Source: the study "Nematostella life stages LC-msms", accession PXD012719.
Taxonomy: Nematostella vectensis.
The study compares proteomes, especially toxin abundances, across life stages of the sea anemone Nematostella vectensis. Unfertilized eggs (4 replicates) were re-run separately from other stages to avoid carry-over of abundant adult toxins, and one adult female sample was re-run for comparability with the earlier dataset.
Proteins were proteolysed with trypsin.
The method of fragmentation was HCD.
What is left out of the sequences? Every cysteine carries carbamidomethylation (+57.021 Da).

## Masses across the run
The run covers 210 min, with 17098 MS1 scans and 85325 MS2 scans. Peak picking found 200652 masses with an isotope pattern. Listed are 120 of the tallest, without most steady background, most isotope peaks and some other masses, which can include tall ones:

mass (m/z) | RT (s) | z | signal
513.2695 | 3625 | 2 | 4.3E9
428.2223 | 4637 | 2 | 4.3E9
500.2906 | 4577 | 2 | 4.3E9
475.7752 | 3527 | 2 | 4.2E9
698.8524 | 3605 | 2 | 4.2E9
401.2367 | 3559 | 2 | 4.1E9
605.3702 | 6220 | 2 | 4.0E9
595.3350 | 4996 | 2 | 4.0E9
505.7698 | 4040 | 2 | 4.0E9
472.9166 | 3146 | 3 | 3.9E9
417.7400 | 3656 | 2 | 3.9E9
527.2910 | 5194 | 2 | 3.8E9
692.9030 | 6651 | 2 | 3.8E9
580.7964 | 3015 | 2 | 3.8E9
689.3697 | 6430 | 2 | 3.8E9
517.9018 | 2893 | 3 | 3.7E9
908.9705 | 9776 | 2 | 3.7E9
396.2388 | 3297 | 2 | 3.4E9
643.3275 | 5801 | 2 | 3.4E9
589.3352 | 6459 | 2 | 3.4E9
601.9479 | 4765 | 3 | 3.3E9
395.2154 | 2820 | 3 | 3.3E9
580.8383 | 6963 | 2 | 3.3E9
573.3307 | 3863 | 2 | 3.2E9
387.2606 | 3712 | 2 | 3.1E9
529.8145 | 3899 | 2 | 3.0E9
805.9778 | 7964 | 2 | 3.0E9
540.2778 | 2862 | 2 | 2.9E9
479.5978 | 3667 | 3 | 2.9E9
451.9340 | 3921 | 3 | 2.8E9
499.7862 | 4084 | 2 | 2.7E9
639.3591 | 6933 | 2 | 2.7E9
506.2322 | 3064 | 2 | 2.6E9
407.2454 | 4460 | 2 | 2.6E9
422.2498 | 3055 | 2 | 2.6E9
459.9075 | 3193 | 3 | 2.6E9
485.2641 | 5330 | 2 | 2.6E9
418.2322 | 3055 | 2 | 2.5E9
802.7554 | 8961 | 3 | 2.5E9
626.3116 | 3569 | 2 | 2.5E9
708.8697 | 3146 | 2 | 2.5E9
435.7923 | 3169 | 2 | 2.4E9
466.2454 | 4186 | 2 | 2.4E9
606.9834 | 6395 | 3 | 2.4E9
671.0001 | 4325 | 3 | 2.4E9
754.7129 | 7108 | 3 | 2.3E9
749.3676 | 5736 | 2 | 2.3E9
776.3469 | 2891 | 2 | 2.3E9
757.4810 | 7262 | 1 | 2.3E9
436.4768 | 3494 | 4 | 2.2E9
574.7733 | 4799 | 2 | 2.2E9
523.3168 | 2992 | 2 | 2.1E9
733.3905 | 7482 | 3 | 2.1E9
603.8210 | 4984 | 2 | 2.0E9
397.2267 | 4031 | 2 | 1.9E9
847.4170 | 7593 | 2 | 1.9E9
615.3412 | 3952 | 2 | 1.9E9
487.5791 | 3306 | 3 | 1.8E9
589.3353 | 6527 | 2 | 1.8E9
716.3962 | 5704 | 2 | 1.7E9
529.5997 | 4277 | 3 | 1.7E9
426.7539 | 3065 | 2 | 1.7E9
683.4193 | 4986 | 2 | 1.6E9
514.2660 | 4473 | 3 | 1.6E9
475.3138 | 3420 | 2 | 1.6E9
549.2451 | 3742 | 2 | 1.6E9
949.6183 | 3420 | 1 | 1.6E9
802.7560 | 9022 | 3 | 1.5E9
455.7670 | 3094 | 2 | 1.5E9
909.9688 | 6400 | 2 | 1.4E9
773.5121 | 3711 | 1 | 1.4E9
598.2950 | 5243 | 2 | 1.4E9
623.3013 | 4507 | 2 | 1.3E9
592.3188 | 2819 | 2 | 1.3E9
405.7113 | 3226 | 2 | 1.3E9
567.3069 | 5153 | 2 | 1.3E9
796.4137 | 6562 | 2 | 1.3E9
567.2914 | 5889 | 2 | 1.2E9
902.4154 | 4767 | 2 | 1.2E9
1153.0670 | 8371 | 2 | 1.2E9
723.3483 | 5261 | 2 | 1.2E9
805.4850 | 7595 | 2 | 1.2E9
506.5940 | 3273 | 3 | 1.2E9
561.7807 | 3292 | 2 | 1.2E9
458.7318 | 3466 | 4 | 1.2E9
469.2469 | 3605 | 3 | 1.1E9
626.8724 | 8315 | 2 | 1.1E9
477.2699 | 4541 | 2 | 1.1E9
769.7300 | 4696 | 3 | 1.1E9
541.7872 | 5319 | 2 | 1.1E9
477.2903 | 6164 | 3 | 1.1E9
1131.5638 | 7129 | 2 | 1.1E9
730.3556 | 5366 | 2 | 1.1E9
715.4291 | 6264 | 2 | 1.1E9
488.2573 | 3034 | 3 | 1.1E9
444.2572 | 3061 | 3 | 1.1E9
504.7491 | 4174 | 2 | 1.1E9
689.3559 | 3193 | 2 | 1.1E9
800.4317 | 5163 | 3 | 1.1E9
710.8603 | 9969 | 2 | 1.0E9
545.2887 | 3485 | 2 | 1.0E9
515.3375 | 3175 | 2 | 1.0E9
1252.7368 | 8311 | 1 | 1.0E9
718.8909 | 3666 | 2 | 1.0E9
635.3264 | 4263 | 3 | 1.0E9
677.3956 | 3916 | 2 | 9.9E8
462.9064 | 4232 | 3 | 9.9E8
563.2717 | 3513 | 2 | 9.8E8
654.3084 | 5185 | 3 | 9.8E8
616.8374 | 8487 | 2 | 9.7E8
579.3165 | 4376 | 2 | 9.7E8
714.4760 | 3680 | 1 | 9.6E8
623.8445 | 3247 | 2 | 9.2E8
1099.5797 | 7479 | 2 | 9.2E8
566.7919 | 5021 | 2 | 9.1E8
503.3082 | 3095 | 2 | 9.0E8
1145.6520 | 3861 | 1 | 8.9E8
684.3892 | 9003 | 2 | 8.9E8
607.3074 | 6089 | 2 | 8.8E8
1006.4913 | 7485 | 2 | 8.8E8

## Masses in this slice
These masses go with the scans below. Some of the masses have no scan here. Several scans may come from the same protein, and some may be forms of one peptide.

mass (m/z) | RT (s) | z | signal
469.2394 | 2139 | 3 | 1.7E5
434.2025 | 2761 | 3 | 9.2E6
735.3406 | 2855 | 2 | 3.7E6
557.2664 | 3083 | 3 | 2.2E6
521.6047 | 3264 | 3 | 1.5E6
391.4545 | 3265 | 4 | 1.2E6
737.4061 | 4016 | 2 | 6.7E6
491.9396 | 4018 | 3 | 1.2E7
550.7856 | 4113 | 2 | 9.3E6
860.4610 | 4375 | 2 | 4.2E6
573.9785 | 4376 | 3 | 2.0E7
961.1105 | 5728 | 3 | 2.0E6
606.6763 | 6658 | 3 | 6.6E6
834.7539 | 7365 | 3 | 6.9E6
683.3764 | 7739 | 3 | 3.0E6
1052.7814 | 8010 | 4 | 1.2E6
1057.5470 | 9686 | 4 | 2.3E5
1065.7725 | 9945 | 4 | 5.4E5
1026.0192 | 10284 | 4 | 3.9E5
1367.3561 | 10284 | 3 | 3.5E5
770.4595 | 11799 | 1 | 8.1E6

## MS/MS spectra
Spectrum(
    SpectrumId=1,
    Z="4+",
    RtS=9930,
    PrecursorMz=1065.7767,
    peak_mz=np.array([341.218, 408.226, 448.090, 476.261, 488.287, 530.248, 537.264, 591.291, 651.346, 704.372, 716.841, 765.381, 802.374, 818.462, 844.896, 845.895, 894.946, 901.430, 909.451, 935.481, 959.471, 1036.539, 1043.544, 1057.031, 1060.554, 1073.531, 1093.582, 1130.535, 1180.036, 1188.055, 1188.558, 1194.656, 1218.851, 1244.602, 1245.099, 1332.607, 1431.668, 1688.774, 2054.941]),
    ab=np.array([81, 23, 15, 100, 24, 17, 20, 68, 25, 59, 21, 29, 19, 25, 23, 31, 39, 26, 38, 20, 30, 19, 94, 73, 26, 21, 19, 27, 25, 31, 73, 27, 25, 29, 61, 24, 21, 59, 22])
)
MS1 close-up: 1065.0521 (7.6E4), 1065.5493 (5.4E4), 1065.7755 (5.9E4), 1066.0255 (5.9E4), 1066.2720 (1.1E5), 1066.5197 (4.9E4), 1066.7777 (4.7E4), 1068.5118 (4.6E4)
Call: SVMDAGQLVSDDLVVELIDDNLTKPECQNGWLLDGFPR at M+1
ID confidence: probable, 85%
From: Adenylate kinase (NEMVEDRAFT_v1g140375, A7T0G9)
What each peak is: 476.26 is y4, 591.29 is y5, 704.37 is y6, 1060.55 is y9, 1688.77 is y14, 844.90 is y14(2+), 959.47 is y16(2+), 1130.54 is y19(2+), 1188.06 is y20(2+), 1244.60 is y21(2+), 802.37 is b8, 901.43 is b9, 1043.54 is y9-NH3, 341.22 is int QLV, 1188.56 is y20(2+)+i, 1245.10 is y21(2+)+i

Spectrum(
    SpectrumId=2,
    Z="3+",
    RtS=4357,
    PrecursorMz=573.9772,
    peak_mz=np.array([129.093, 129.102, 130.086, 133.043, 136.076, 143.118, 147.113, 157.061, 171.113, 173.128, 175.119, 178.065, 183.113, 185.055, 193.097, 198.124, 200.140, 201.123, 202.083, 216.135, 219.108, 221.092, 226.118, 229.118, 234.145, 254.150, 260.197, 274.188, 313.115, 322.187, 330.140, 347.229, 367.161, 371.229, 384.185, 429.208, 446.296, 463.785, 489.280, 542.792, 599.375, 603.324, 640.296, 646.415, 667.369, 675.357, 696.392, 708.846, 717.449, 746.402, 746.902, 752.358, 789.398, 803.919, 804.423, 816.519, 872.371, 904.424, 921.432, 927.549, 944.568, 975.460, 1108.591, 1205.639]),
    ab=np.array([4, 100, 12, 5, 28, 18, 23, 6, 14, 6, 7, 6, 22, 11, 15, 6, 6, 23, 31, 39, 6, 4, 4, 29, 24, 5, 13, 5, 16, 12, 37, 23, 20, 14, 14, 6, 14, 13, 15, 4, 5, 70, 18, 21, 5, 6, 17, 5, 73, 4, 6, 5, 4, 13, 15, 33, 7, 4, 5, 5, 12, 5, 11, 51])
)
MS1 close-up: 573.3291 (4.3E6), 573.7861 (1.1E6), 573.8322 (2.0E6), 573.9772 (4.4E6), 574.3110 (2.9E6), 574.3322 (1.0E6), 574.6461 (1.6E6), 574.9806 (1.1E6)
Call: IDASKPPDTVYSSVLK
ID confidence: confident, 99%
From: Adenylate kinase (NEMVEDRAFT_v1g140375, A7T0G9)
What each peak is: 147.11 is y1, 260.20 is y2, 446.30 is y4, 696.39 is y6, 1108.59 is y10, 1205.64 is y11, 603.32 is y11(2+), 667.37 is y12(2+), 746.40 is y14(2+), 803.92 is y15(2+), 229.12 is b2, 129.10 is y1-H2O, 130.09 is y1-NH3, 201.12 is a2, 136.08 is immonium Y, 746.90 is y14(2+)+i, 804.42 is y15(2+)+i

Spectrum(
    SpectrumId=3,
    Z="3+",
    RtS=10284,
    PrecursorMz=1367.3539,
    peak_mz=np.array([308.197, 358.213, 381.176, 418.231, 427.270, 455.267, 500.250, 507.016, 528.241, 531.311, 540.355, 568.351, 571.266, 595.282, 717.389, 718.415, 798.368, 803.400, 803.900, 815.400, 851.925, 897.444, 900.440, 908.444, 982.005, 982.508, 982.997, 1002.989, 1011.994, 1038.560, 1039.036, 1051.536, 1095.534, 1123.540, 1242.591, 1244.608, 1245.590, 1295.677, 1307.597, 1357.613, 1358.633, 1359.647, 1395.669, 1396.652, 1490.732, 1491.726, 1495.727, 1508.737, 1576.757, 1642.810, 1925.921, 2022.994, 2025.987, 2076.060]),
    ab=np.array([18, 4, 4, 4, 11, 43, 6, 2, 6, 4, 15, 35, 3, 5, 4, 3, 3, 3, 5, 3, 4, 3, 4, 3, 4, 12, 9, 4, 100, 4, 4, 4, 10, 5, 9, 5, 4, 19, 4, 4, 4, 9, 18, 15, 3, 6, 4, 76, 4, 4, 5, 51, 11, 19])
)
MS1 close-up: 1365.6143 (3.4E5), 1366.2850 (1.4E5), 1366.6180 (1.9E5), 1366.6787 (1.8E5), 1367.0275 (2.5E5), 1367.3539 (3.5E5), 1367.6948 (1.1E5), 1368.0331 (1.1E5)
Call: DDNLLMLVHSQELPPIFIPPDAFGTTLYNEWLAEAK at M+2
ID confidence: probable, 90%
From: UspA domain-containing protein (NEMVEDRAFT_v1g237843, A7RFF6)
What each peak is: 418.23 is y4, 531.31 is y5, 717.39 is y6, 1123.54 is y9, 1495.73 is y13, 1642.81 is y14, 1925.92 is y17, 2022.99 is y18, 1011.99 is y18(2+), 1295.68 is y23(2+), 571.27 is b5, 815.40 is b7, 1051.54 is b9, 1395.67 is b12, 1508.74 is b13, 803.40 is b14(2+), 851.93 is b15(2+), 982.01 is b17(2+), 2076.06 is b18, 1038.56 is b18(2+), 1002.99 is y18-H2O(2+), 798.37 is b7-NH3, 897.44 is b8-NH3, 1490.73 is b13-H2O, 1491.73 is b13-NH3, 308.20 is int LPP, 358.21 is int LLM, 381.18 is int PPDA, 455.27 is int PPIF, 500.25 is int EWLA, 528.24 is int PPDAF, 568.35 is int PPIFI, 803.90 is b14(2+)+i, 982.51 is b17(2+)+i

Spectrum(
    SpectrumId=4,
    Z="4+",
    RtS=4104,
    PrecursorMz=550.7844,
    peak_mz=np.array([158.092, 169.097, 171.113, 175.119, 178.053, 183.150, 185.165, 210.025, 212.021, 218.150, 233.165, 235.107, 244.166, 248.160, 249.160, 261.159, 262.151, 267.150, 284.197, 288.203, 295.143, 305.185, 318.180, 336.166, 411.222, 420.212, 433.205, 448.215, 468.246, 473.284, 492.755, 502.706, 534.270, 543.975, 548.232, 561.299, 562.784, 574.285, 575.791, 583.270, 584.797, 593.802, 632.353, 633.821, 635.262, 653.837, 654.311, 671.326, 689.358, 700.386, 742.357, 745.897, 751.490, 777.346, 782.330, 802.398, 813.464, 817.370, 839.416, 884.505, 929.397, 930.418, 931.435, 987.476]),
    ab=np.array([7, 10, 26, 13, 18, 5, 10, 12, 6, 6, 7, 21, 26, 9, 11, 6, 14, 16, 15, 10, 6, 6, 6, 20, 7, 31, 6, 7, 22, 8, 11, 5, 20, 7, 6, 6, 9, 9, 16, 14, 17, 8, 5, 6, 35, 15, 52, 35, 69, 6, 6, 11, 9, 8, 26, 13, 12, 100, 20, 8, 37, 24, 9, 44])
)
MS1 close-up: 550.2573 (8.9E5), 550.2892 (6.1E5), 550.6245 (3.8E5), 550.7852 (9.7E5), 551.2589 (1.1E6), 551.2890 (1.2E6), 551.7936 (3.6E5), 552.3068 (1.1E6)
Call: RLQAYHSQTTPLIDYYTK at M+2
ID confidence: likely, 70%
From: Adenylate kinase (NEMVEDRAFT_v1g140375, A7T0G9), if the peptide is right
What each peak is: 248.16 is y2, 411.22 is y3, 574.29 is y4, 802.40 is y6, 632.35 is b5, 492.76 is b8(2+), 593.80 is b10(2+), 839.42 is b7-NH3, 420.21 is b7-NH3(2+), 534.27 is b9-H2O(2+), 584.80 is b10-H2O(2+), 633.82 is b11-NH3(2+)

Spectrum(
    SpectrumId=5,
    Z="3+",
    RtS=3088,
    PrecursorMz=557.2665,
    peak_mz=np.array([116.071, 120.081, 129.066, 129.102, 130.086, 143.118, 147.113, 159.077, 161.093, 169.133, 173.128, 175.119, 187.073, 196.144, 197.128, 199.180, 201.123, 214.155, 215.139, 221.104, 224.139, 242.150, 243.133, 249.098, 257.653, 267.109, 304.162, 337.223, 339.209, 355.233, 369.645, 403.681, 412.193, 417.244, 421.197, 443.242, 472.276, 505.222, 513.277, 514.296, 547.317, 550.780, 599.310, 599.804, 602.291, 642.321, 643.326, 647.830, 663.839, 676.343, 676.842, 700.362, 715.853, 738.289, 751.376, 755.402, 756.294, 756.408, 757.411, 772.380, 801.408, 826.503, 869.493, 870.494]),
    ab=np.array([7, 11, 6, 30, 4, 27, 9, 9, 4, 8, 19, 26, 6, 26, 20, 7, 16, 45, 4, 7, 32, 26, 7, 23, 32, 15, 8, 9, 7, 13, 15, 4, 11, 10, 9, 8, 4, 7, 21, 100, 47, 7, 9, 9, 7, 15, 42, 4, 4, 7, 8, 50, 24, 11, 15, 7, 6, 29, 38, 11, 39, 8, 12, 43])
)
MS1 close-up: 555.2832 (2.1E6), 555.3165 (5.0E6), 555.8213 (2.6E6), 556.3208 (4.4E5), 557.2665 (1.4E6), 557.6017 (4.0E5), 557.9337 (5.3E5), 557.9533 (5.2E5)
Call: EHMKDDITGEPLER
ID confidence: confident, 99%
From: Adenylate kinase (NEMVEDRAFT_v1g140375, A7T0G9)
What each peak is: 175.12 is y1, 304.16 is y2, 417.24 is y3, 514.30 is y4, 257.65 is y4(2+), 700.36 is y6, 801.41 is y7, 267.11 is b2, 756.29 is b6, 249.10 is b2-H2O, 738.29 is b6-H2O, 369.65 is b6-H2O(2+), 505.22 is b9-H2O(2+)

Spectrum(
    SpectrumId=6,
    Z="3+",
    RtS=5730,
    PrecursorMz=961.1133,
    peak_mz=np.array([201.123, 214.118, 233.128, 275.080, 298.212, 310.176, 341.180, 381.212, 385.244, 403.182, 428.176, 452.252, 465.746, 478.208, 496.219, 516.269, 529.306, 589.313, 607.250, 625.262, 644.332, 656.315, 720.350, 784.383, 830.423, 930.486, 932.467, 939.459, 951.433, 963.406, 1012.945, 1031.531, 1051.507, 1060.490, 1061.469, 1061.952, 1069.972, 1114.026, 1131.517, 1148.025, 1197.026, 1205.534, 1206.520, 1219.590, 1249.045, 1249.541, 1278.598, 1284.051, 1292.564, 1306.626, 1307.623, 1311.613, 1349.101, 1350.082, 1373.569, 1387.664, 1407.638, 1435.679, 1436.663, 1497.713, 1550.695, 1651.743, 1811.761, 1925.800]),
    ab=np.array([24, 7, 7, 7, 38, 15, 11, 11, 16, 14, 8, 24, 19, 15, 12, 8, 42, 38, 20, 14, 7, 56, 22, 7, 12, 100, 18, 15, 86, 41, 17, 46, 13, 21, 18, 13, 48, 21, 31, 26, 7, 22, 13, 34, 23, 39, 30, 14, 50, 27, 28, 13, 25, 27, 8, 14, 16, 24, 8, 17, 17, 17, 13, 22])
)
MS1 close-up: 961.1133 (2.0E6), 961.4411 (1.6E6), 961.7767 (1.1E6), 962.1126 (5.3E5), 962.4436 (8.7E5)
Call: AILSSDGVNVNCTDESGMTPLMHAAYK
ID confidence: confident, 99%
From: MYND-type domain-containing protein (NEMVEDRAFT_v1g196111, A7RER7)
What each peak is: 310.18 is y2, 381.21 is y3, 452.25 is y4, 589.31 is y5, 720.35 is y6, 930.49 is y8, 465.75 is y8(2+), 1031.53 is y9, 516.27 is y9(2+), 1219.59 is y11, 1306.63 is y12, 1435.68 is y13, 1550.70 is y14, 1651.74 is y15, 1811.76 is y16, 1925.80 is y17, 963.41 is y17(2+), 1012.95 is y18(2+), 1069.97 is y19(2+), 1148.03 is y21(2+), 1205.53 is y22(2+), 1249.05 is y23(2+), 1292.56 is y24(2+), 1349.10 is y25(2+), 298.21 is b3, 385.24 is b4, 644.33 is b7, 1061.47 is y19-NH3(2+), 1197.03 is y22-NH3(2+), 1284.05 is y24-NH3(2+), 1206.52 is b23-H2O(2+), 201.12 is int LS, 214.12 is int VN, 275.08 is int NC, 403.18 is int LSSD, 1249.54 is y23(2+)+i, 1307.62 is y12+i

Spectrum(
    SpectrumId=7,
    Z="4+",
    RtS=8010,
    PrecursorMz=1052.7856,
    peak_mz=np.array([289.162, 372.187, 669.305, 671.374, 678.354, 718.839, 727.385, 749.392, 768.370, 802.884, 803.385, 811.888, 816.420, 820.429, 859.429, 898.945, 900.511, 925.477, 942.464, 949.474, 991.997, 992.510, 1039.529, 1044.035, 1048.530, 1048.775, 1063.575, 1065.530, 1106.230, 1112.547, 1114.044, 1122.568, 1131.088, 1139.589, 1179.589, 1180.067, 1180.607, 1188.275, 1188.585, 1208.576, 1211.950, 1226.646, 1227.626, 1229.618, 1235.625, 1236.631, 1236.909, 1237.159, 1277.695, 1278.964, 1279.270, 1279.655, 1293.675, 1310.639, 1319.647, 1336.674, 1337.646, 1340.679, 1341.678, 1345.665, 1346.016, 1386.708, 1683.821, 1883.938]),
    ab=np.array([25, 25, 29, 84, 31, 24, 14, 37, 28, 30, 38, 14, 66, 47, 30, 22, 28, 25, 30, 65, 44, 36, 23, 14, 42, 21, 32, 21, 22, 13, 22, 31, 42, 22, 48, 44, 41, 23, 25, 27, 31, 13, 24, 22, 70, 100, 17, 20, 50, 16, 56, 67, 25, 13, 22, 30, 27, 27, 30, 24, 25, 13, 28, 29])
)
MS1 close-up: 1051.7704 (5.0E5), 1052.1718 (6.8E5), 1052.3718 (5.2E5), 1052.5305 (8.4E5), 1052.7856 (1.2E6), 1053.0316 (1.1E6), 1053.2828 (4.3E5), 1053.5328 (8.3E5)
Call: TAAQMAAFVGHHDVVSLINNFVSIDDLNYYTKPQGLEK at M+2
ID confidence: probable, 85%
Runners-up: TAAQMAAFVGHHDVVSLIN[Deamidated]NFVSIDDLNYYTKPQGLEK at M+1 (unlikely, 10%)
Deamidation and a 13C precursor both add about 1 Da.
From: MYND-type domain-containing protein (NEMVEDRAFT_v1g196111, A7RER7)
What each peak is (top candidate): 671.37 is y6, 900.51 is y8, 1063.58 is y9, 1226.65 is y10, 1340.68 is y11, 727.39 is y12(2+), 1683.82 is y14, 898.95 is y15(2+), 1883.94 is y16, 942.46 is y16(2+), 992.00 is y17(2+), 1065.53 is y18(2+), 1122.57 is y19(2+), 1179.59 is y20(2+), 1278.96 is y34(3+), 372.19 is b4, 669.31 is b13(2+), 718.84 is b14(2+), 768.37 is b15(2+), 811.89 is b16(2+), 1112.55 is b21(2+), 1319.65 is b25(2+), 1114.04 is y19-NH3(2+), 1227.63 is y21-NH3(2+), 802.88 is b16-H2O(2+), 803.39 is b16-NH3(2+), 859.43 is b17-H2O(2+), 1310.64 is b25-H2O(2+), 1341.68 is y11+i

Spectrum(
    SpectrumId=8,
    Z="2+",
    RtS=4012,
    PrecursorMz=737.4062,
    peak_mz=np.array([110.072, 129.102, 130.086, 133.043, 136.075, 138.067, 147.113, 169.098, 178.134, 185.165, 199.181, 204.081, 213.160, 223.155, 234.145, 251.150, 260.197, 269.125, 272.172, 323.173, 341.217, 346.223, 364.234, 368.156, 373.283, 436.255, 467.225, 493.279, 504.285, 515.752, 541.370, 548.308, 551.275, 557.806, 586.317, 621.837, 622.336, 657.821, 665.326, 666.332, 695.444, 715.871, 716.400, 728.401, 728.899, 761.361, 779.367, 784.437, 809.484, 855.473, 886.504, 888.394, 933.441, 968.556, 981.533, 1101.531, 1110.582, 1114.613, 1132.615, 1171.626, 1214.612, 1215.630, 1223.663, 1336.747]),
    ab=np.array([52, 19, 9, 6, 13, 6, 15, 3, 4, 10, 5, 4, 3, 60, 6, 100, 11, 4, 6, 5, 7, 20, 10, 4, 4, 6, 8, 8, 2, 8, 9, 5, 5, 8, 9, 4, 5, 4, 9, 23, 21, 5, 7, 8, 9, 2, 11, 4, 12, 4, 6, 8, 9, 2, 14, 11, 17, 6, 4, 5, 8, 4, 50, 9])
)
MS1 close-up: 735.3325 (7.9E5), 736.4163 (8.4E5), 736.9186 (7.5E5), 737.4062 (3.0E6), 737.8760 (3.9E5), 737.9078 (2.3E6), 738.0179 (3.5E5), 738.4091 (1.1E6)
Call: HLLEGDNPGPAIIK
ID confidence: confident, 99%
From: UspA domain-containing protein (NEMVEDRAFT_v1g237843, A7RFF6)
What each peak is: 147.11 is y1, 260.20 is y2, 373.28 is y3, 541.37 is y5, 695.44 is y7, 809.48 is y8, 981.53 is y10, 1110.58 is y11, 1223.66 is y12, 1336.75 is y13, 251.15 is b2, 364.23 is b3, 493.28 is b4, 665.33 is b6, 779.37 is b7, 933.44 is b9, 467.23 is b9(2+), 515.75 is b10(2+), 1101.53 is b11, 551.28 is b11(2+), 1214.61 is b12, 129.10 is y1-H2O, 130.09 is y1-NH3, 346.22 is b3-H2O, 761.36 is b7-H2O, 223.16 is a2, 728.40 is prec-H2O(2+), 728.90 is prec-NH3(2+), 169.10 is int PA, 269.13 is int NPG, 323.17 is int PGPA, 436.26 is int PGPAI, 110.07 is immonium H

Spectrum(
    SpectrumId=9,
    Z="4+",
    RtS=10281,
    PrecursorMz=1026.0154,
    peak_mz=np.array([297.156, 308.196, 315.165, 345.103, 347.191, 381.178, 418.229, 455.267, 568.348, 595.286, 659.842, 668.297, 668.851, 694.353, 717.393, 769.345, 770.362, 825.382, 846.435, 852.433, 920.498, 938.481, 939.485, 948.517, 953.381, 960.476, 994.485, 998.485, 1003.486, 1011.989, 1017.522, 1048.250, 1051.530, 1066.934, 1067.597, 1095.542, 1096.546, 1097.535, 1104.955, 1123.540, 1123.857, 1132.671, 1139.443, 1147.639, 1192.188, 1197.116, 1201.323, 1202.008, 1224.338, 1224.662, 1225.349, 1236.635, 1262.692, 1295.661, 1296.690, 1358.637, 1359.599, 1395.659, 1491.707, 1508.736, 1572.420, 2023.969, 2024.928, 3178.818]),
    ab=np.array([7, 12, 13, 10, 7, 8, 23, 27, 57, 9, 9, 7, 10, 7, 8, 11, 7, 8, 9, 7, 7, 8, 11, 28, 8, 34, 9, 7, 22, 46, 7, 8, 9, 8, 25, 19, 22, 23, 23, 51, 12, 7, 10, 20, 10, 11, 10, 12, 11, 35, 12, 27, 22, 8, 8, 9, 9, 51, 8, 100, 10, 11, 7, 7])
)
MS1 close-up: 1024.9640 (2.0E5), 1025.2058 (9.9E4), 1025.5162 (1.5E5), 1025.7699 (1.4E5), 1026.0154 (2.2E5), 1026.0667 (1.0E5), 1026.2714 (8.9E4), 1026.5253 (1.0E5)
Call: DDNLLMLVHSQELPPIFIPPDAFGTTLYNEWLAEAK at M+3
ID confidence: probable, 90%
From: UspA domain-containing protein (NEMVEDRAFT_v1g237843, A7RFF6)
What each peak is: 347.19 is y3, 418.23 is y4, 717.39 is y6, 846.44 is y7, 960.48 is y8, 1123.54 is y9, 1236.64 is y10, 1011.99 is y18(2+), 1295.66 is y23(2+), 345.10 is b3, 1051.53 is b9, 1395.66 is b12, 1508.74 is b13, 1003.49 is y18-NH3(2+), 1491.71 is b13-NH3, 308.20 is int LPP, 381.18 is int PPDA, 455.27 is int PPIF, 568.35 is int PPIFI

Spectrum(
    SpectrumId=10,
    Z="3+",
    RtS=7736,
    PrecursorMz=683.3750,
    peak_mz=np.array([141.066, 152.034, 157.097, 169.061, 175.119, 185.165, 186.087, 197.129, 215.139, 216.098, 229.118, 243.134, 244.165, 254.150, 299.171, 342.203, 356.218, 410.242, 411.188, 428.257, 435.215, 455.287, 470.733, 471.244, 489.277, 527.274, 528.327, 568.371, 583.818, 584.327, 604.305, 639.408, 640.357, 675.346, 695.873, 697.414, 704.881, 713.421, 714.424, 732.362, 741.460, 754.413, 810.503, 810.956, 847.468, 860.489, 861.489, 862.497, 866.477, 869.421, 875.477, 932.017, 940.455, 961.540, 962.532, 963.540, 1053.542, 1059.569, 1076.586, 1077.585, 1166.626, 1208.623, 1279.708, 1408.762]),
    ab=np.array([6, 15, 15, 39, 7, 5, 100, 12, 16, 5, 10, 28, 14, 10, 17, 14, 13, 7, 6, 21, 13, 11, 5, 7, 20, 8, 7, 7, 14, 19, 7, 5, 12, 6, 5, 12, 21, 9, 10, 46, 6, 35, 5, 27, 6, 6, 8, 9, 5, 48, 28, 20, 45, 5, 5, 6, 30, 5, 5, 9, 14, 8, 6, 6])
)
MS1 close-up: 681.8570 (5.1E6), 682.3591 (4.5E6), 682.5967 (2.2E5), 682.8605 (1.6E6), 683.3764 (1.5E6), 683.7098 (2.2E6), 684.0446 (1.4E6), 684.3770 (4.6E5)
Call: GQIEIVELLLAHGADINSR
ID confidence: confident, 99%
From: MYND-type domain-containing protein (NEMVEDRAFT_v1g196111, A7RER7)
What each peak is: 175.12 is y1, 489.28 is y4, 604.31 is y5, 675.35 is y6, 732.36 is y7, 869.42 is y8, 435.22 is y8(2+), 940.46 is y9, 470.73 is y9(2+), 1053.54 is y10, 527.27 is y10(2+), 1166.63 is y11, 583.82 is y11(2+), 1279.71 is y12, 1408.76 is y13, 704.88 is y13(2+), 754.41 is y14(2+), 810.96 is y15(2+), 875.48 is y16(2+), 932.02 is y17(2+), 186.09 is b2, 299.17 is b3, 695.87 is y13-H2O(2+), 866.48 is y16-H2O(2+), 169.06 is b2-NH3, 411.19 is b4-NH3, 215.14 is int IE-CO, 229.12 is int VE, 243.13 is int IE, 342.20 is int EIV, 356.22 is int IEI, 455.29 is int IEIV, 471.24 is int EIVE

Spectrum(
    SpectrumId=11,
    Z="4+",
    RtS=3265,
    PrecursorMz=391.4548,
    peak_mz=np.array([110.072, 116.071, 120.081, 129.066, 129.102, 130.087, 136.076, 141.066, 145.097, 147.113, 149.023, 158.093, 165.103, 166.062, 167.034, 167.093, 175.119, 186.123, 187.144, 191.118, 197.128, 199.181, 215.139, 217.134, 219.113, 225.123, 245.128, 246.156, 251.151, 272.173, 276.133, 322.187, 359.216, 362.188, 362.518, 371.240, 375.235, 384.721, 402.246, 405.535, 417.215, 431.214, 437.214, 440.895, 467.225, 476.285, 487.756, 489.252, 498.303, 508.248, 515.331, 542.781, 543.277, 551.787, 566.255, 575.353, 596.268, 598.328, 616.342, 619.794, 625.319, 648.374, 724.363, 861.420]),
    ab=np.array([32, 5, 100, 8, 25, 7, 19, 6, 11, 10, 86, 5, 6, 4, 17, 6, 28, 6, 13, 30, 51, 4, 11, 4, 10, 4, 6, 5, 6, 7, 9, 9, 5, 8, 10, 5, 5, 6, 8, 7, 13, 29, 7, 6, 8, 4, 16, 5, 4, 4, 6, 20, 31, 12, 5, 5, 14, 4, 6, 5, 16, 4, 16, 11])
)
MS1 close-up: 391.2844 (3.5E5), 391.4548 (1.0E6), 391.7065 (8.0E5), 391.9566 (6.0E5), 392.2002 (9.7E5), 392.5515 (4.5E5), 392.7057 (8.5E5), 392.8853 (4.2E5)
Call: ELAFQIHKEYER
ID confidence: confident, 99%
From: RNA helicase (NEMVEDRAFT_v1g236766, A7RYW1)
What each peak is: 175.12 is y1, 467.23 is y3, 596.27 is y4, 724.36 is y5, 861.42 is y6, 431.21 is y6(2+), 487.76 is y7(2+), 551.79 is y8(2+), 625.32 is y9(2+), 417.22 is y9(3+), 440.90 is y10(3+), 158.09 is y1-NH3, 542.78 is y8-H2O(2+), 543.28 is y8-NH3(2+), 225.12 is b2-H2O, 215.14 is a2, 191.12 is int AF-CO, 219.11 is int AF, 251.15 is int IH, 276.13 is int FQ, 110.07 is immonium H, 120.08 is immonium F, 136.08 is immonium Y

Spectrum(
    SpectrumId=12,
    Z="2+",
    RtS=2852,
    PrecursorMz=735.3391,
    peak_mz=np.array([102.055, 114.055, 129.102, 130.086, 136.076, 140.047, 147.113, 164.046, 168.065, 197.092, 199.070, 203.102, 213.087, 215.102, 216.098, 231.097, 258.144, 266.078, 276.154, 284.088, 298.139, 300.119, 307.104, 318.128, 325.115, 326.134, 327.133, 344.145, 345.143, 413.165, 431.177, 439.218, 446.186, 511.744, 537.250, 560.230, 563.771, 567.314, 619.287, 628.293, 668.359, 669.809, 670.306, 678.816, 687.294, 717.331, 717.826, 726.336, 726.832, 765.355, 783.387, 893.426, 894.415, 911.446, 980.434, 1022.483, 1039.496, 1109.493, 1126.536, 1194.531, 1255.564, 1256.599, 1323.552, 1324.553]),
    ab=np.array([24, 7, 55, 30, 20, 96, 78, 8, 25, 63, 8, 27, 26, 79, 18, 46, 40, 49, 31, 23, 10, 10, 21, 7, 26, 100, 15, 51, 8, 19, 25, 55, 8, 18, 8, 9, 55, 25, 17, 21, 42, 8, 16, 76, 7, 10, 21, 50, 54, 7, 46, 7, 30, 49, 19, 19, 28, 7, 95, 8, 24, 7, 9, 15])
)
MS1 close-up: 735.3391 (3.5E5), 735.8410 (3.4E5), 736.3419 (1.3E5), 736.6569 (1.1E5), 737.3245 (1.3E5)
Call: [Acetyl]-ATESQQDTKYEK
ID confidence: confident, 99%
From: UspA domain-containing protein (NEMVEDRAFT_v1g237843, A7RFF6)
What each peak is: 147.11 is y1, 276.15 is y2, 439.22 is y3, 567.31 is y4, 668.36 is y5, 783.39 is y6, 911.45 is y7, 1039.50 is y8, 1126.54 is y9, 563.77 is y9(2+), 628.29 is y10(2+), 678.82 is y11(2+), 114.06 is b1, 215.10 is b2, 344.15 is b3, 431.18 is b4, 687.29 is b6, 1194.53 is b10, 129.10 is y1-H2O, 130.09 is y1-NH3, 258.14 is y2-H2O, 894.42 is y7-NH3, 1022.48 is y8-NH3, 511.74 is y8-NH3(2+), 619.29 is y10-H2O(2+), 669.81 is y11-H2O(2+), 670.31 is y11-NH3(2+), 197.09 is b2-H2O, 326.13 is b3-H2O, 413.17 is b4-H2O, 726.34 is prec-H2O(2+), 726.83 is prec-NH3(2+), 203.10 is int TE-CO, 213.09 is int TE-H2O, 216.10 is int SQ, 231.10 is int TE, 300.12 is int TES-H2O, 318.13 is int TES, 345.14 is int ESQ, 446.19 is int TESQ, 102.06 is immonium E, 136.08 is immonium Y

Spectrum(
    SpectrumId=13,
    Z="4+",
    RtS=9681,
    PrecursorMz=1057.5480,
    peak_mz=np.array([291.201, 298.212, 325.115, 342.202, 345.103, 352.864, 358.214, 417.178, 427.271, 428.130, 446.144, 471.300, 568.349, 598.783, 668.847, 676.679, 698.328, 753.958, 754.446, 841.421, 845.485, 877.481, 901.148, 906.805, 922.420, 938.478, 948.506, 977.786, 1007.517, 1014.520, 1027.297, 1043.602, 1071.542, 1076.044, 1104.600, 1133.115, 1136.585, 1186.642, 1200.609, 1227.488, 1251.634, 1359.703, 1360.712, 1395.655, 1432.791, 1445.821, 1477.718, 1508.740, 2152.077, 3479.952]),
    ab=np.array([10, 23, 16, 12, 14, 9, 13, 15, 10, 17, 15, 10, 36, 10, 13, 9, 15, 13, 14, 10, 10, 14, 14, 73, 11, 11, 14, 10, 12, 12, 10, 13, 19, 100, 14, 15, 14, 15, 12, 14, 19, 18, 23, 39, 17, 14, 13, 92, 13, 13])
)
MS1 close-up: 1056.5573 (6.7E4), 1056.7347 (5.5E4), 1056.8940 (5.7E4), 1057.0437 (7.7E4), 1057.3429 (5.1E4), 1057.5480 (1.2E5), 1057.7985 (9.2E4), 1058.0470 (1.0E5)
Call: DDNLLMLVHSQELPPIFIPPDAFGTTLYNEWLAEAKK at M+1
ID confidence: possible, 60%
From: UspA domain-containing protein (NEMVEDRAFT_v1g237843, A7RFF6), if the peptide is right
What each peak is: 845.49 is y7, 1251.63 is y10, 1076.04 is y19(2+), 1359.70 is y24(2+), 906.81 is y24(3+), 345.10 is b3, 1395.66 is b12, 698.33 is b12(2+), 1508.74 is b13, 1071.54 is y9-NH3, 358.21 is int LLM, 471.30 is int LLML, 568.35 is int PPIFI

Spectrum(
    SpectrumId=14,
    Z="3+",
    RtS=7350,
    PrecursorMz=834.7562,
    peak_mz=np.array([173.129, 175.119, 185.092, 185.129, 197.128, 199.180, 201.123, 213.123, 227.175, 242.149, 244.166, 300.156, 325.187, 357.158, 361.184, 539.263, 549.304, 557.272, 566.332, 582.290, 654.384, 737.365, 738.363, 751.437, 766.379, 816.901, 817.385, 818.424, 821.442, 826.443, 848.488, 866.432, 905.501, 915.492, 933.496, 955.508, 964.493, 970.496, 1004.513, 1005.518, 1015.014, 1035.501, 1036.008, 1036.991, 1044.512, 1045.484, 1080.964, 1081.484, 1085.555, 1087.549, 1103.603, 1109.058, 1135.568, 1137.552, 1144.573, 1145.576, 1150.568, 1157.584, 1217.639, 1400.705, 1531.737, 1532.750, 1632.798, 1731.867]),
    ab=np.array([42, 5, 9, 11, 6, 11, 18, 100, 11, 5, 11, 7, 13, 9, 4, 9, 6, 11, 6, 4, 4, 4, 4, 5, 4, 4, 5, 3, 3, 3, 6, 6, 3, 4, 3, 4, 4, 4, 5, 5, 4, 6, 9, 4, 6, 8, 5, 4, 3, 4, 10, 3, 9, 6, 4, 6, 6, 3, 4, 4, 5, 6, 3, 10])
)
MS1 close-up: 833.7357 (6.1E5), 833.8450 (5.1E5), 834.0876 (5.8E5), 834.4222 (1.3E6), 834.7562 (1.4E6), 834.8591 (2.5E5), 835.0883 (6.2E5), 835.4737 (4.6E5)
Call: TVMGSVSDFIIHHAHVPVCISPP at M+2
ID confidence: probable, 90%
From: UspA domain-containing protein (NEMVEDRAFT_v1g237843, A7RFF6)
What each peak is: 213.12 is y2, 300.16 is y3, 1005.52 is y9, 201.12 is b2, 1150.57 is b11, 1632.80 is b15, 816.90 is b15(2+), 1731.87 is b16, 866.43 is b16(2+), 964.49 is b18(2+), 1044.51 is b19(2+), 1144.57 is b21(2+), 557.27 is b6-H2O, 1035.50 is b19-H2O(2+), 1135.57 is b21-H2O(2+), 173.13 is a2, 185.09 is int SP, 197.13 is int VP, 199.18 is int II-CO, 227.18 is int II, 357.16 is int PVC, 1036.01 is b19-H2O(2+)+i

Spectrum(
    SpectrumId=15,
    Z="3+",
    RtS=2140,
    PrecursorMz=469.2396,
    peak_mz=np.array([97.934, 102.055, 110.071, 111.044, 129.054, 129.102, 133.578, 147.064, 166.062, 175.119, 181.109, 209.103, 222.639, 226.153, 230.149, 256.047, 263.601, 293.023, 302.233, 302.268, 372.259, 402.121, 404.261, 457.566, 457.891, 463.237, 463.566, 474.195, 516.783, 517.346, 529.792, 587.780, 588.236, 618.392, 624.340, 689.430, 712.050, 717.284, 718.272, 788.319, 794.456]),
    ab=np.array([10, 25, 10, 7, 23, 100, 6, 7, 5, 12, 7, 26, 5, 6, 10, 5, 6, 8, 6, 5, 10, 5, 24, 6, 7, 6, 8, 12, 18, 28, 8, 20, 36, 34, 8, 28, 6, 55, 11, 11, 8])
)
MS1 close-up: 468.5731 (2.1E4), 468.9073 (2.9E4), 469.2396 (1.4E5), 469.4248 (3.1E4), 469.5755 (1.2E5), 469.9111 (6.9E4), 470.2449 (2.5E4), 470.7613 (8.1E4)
Call: RSDDNEATLTKR
ID confidence: confident, 99%
From: Adenylate kinase (NEMVEDRAFT_v1g140375, A7T0G9)
What each peak is: 175.12 is y1, 404.26 is y3, 517.35 is y4, 618.39 is y5, 689.43 is y6, 474.20 is b4, 588.24 is b5, 717.28 is b6, 788.32 is b7, 463.24 is prec-H2O(3+), 463.57 is prec-NH3(3+), 102.06 is immonium E

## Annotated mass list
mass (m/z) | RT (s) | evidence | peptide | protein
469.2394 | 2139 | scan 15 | RSDDNEATLTKR | Adenylate kinase (A7T0G9)
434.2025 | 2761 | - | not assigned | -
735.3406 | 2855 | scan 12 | [Acetyl]-ATESQQDTKYEK | UspA domain-containing protein (A7RFF6)
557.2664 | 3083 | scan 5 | EHMKDDITGEPLER | Adenylate kinase (A7T0G9)
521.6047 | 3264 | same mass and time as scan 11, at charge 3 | ELAFQIHKEYER | RNA helicase (A7RYW1)
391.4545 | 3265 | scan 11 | ELAFQIHKEYER | RNA helicase (A7RYW1)
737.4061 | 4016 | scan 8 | HLLEGDNPGPAIIK | UspA domain-containing protein (A7RFF6)
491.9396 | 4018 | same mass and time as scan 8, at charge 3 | HLLEGDNPGPAIIK | UspA domain-containing protein (A7RFF6)
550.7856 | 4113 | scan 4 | RLQAYHSQTTPLIDYYTK at M+2 (uncertain) | Adenylate kinase (A7T0G9), if the peptide is right
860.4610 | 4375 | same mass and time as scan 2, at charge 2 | IDASKPPDTVYSSVLK | Adenylate kinase (A7T0G9)
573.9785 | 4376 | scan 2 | IDASKPPDTVYSSVLK | Adenylate kinase (A7T0G9)
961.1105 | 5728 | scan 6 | AILSSDGVNVNCTDESGMTPLMHAAYK | MYND-type domain-containing protein (A7RER7)
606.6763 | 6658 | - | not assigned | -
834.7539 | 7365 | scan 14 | TVMGSVSDFIIHHAHVPVCISPP at M+2 | UspA domain-containing protein (A7RFF6)
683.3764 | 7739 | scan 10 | GQIEIVELLLAHGADINSR | MYND-type domain-containing protein (A7RER7)
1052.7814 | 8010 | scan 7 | TAAQMAAFVGHHDVVSLINNFVSIDDLNYYTKPQGLEK at M+2 | MYND-type domain-containing protein (A7RER7)
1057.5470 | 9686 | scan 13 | DDNLLMLVHSQELPPIFIPPDAFGTTLYNEWLAEAKK at M+1 (uncertain) | UspA domain-containing protein (A7RFF6), if the peptide is right
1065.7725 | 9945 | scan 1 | SVMDAGQLVSDDLVVELIDDNLTKPECQNGWLLDGFPR at M+1 | Adenylate kinase (A7T0G9)
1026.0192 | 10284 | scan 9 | DDNLLMLVHSQELPPIFIPPDAFGTTLYNEWLAEAK at M+3 | UspA domain-containing protein (A7RFF6)
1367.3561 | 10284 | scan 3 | DDNLLMLVHSQELPPIFIPPDAFGTTLYNEWLAEAK at M+2 | UspA domain-containing protein (A7RFF6)
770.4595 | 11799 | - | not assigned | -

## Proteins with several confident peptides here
- Scans 1, 2, 5 and 15: 4 peptides of Adenylate kinase (NEMVEDRAFT_v1g140375, A7T0G9). These scans cover residues 64-101, 159-184 and 208-223 of its 236 residues. Scan 4 may belong here too.
- Scans 3, 8, 9, 12 and 14: 4 peptides of UspA domain-containing protein (NEMVEDRAFT_v1g237843, A7RFF6). These scans cover residues 2-13, 40-75, 102-115 and 138-160 of its 160 residues. Scan 13 may belong here too.
- Scans 6, 7 and 10: 3 peptides of MYND-type domain-containing protein (NEMVEDRAFT_v1g196111, A7RER7). These scans cover residues 25-70 and 110-147 of its 430 residues.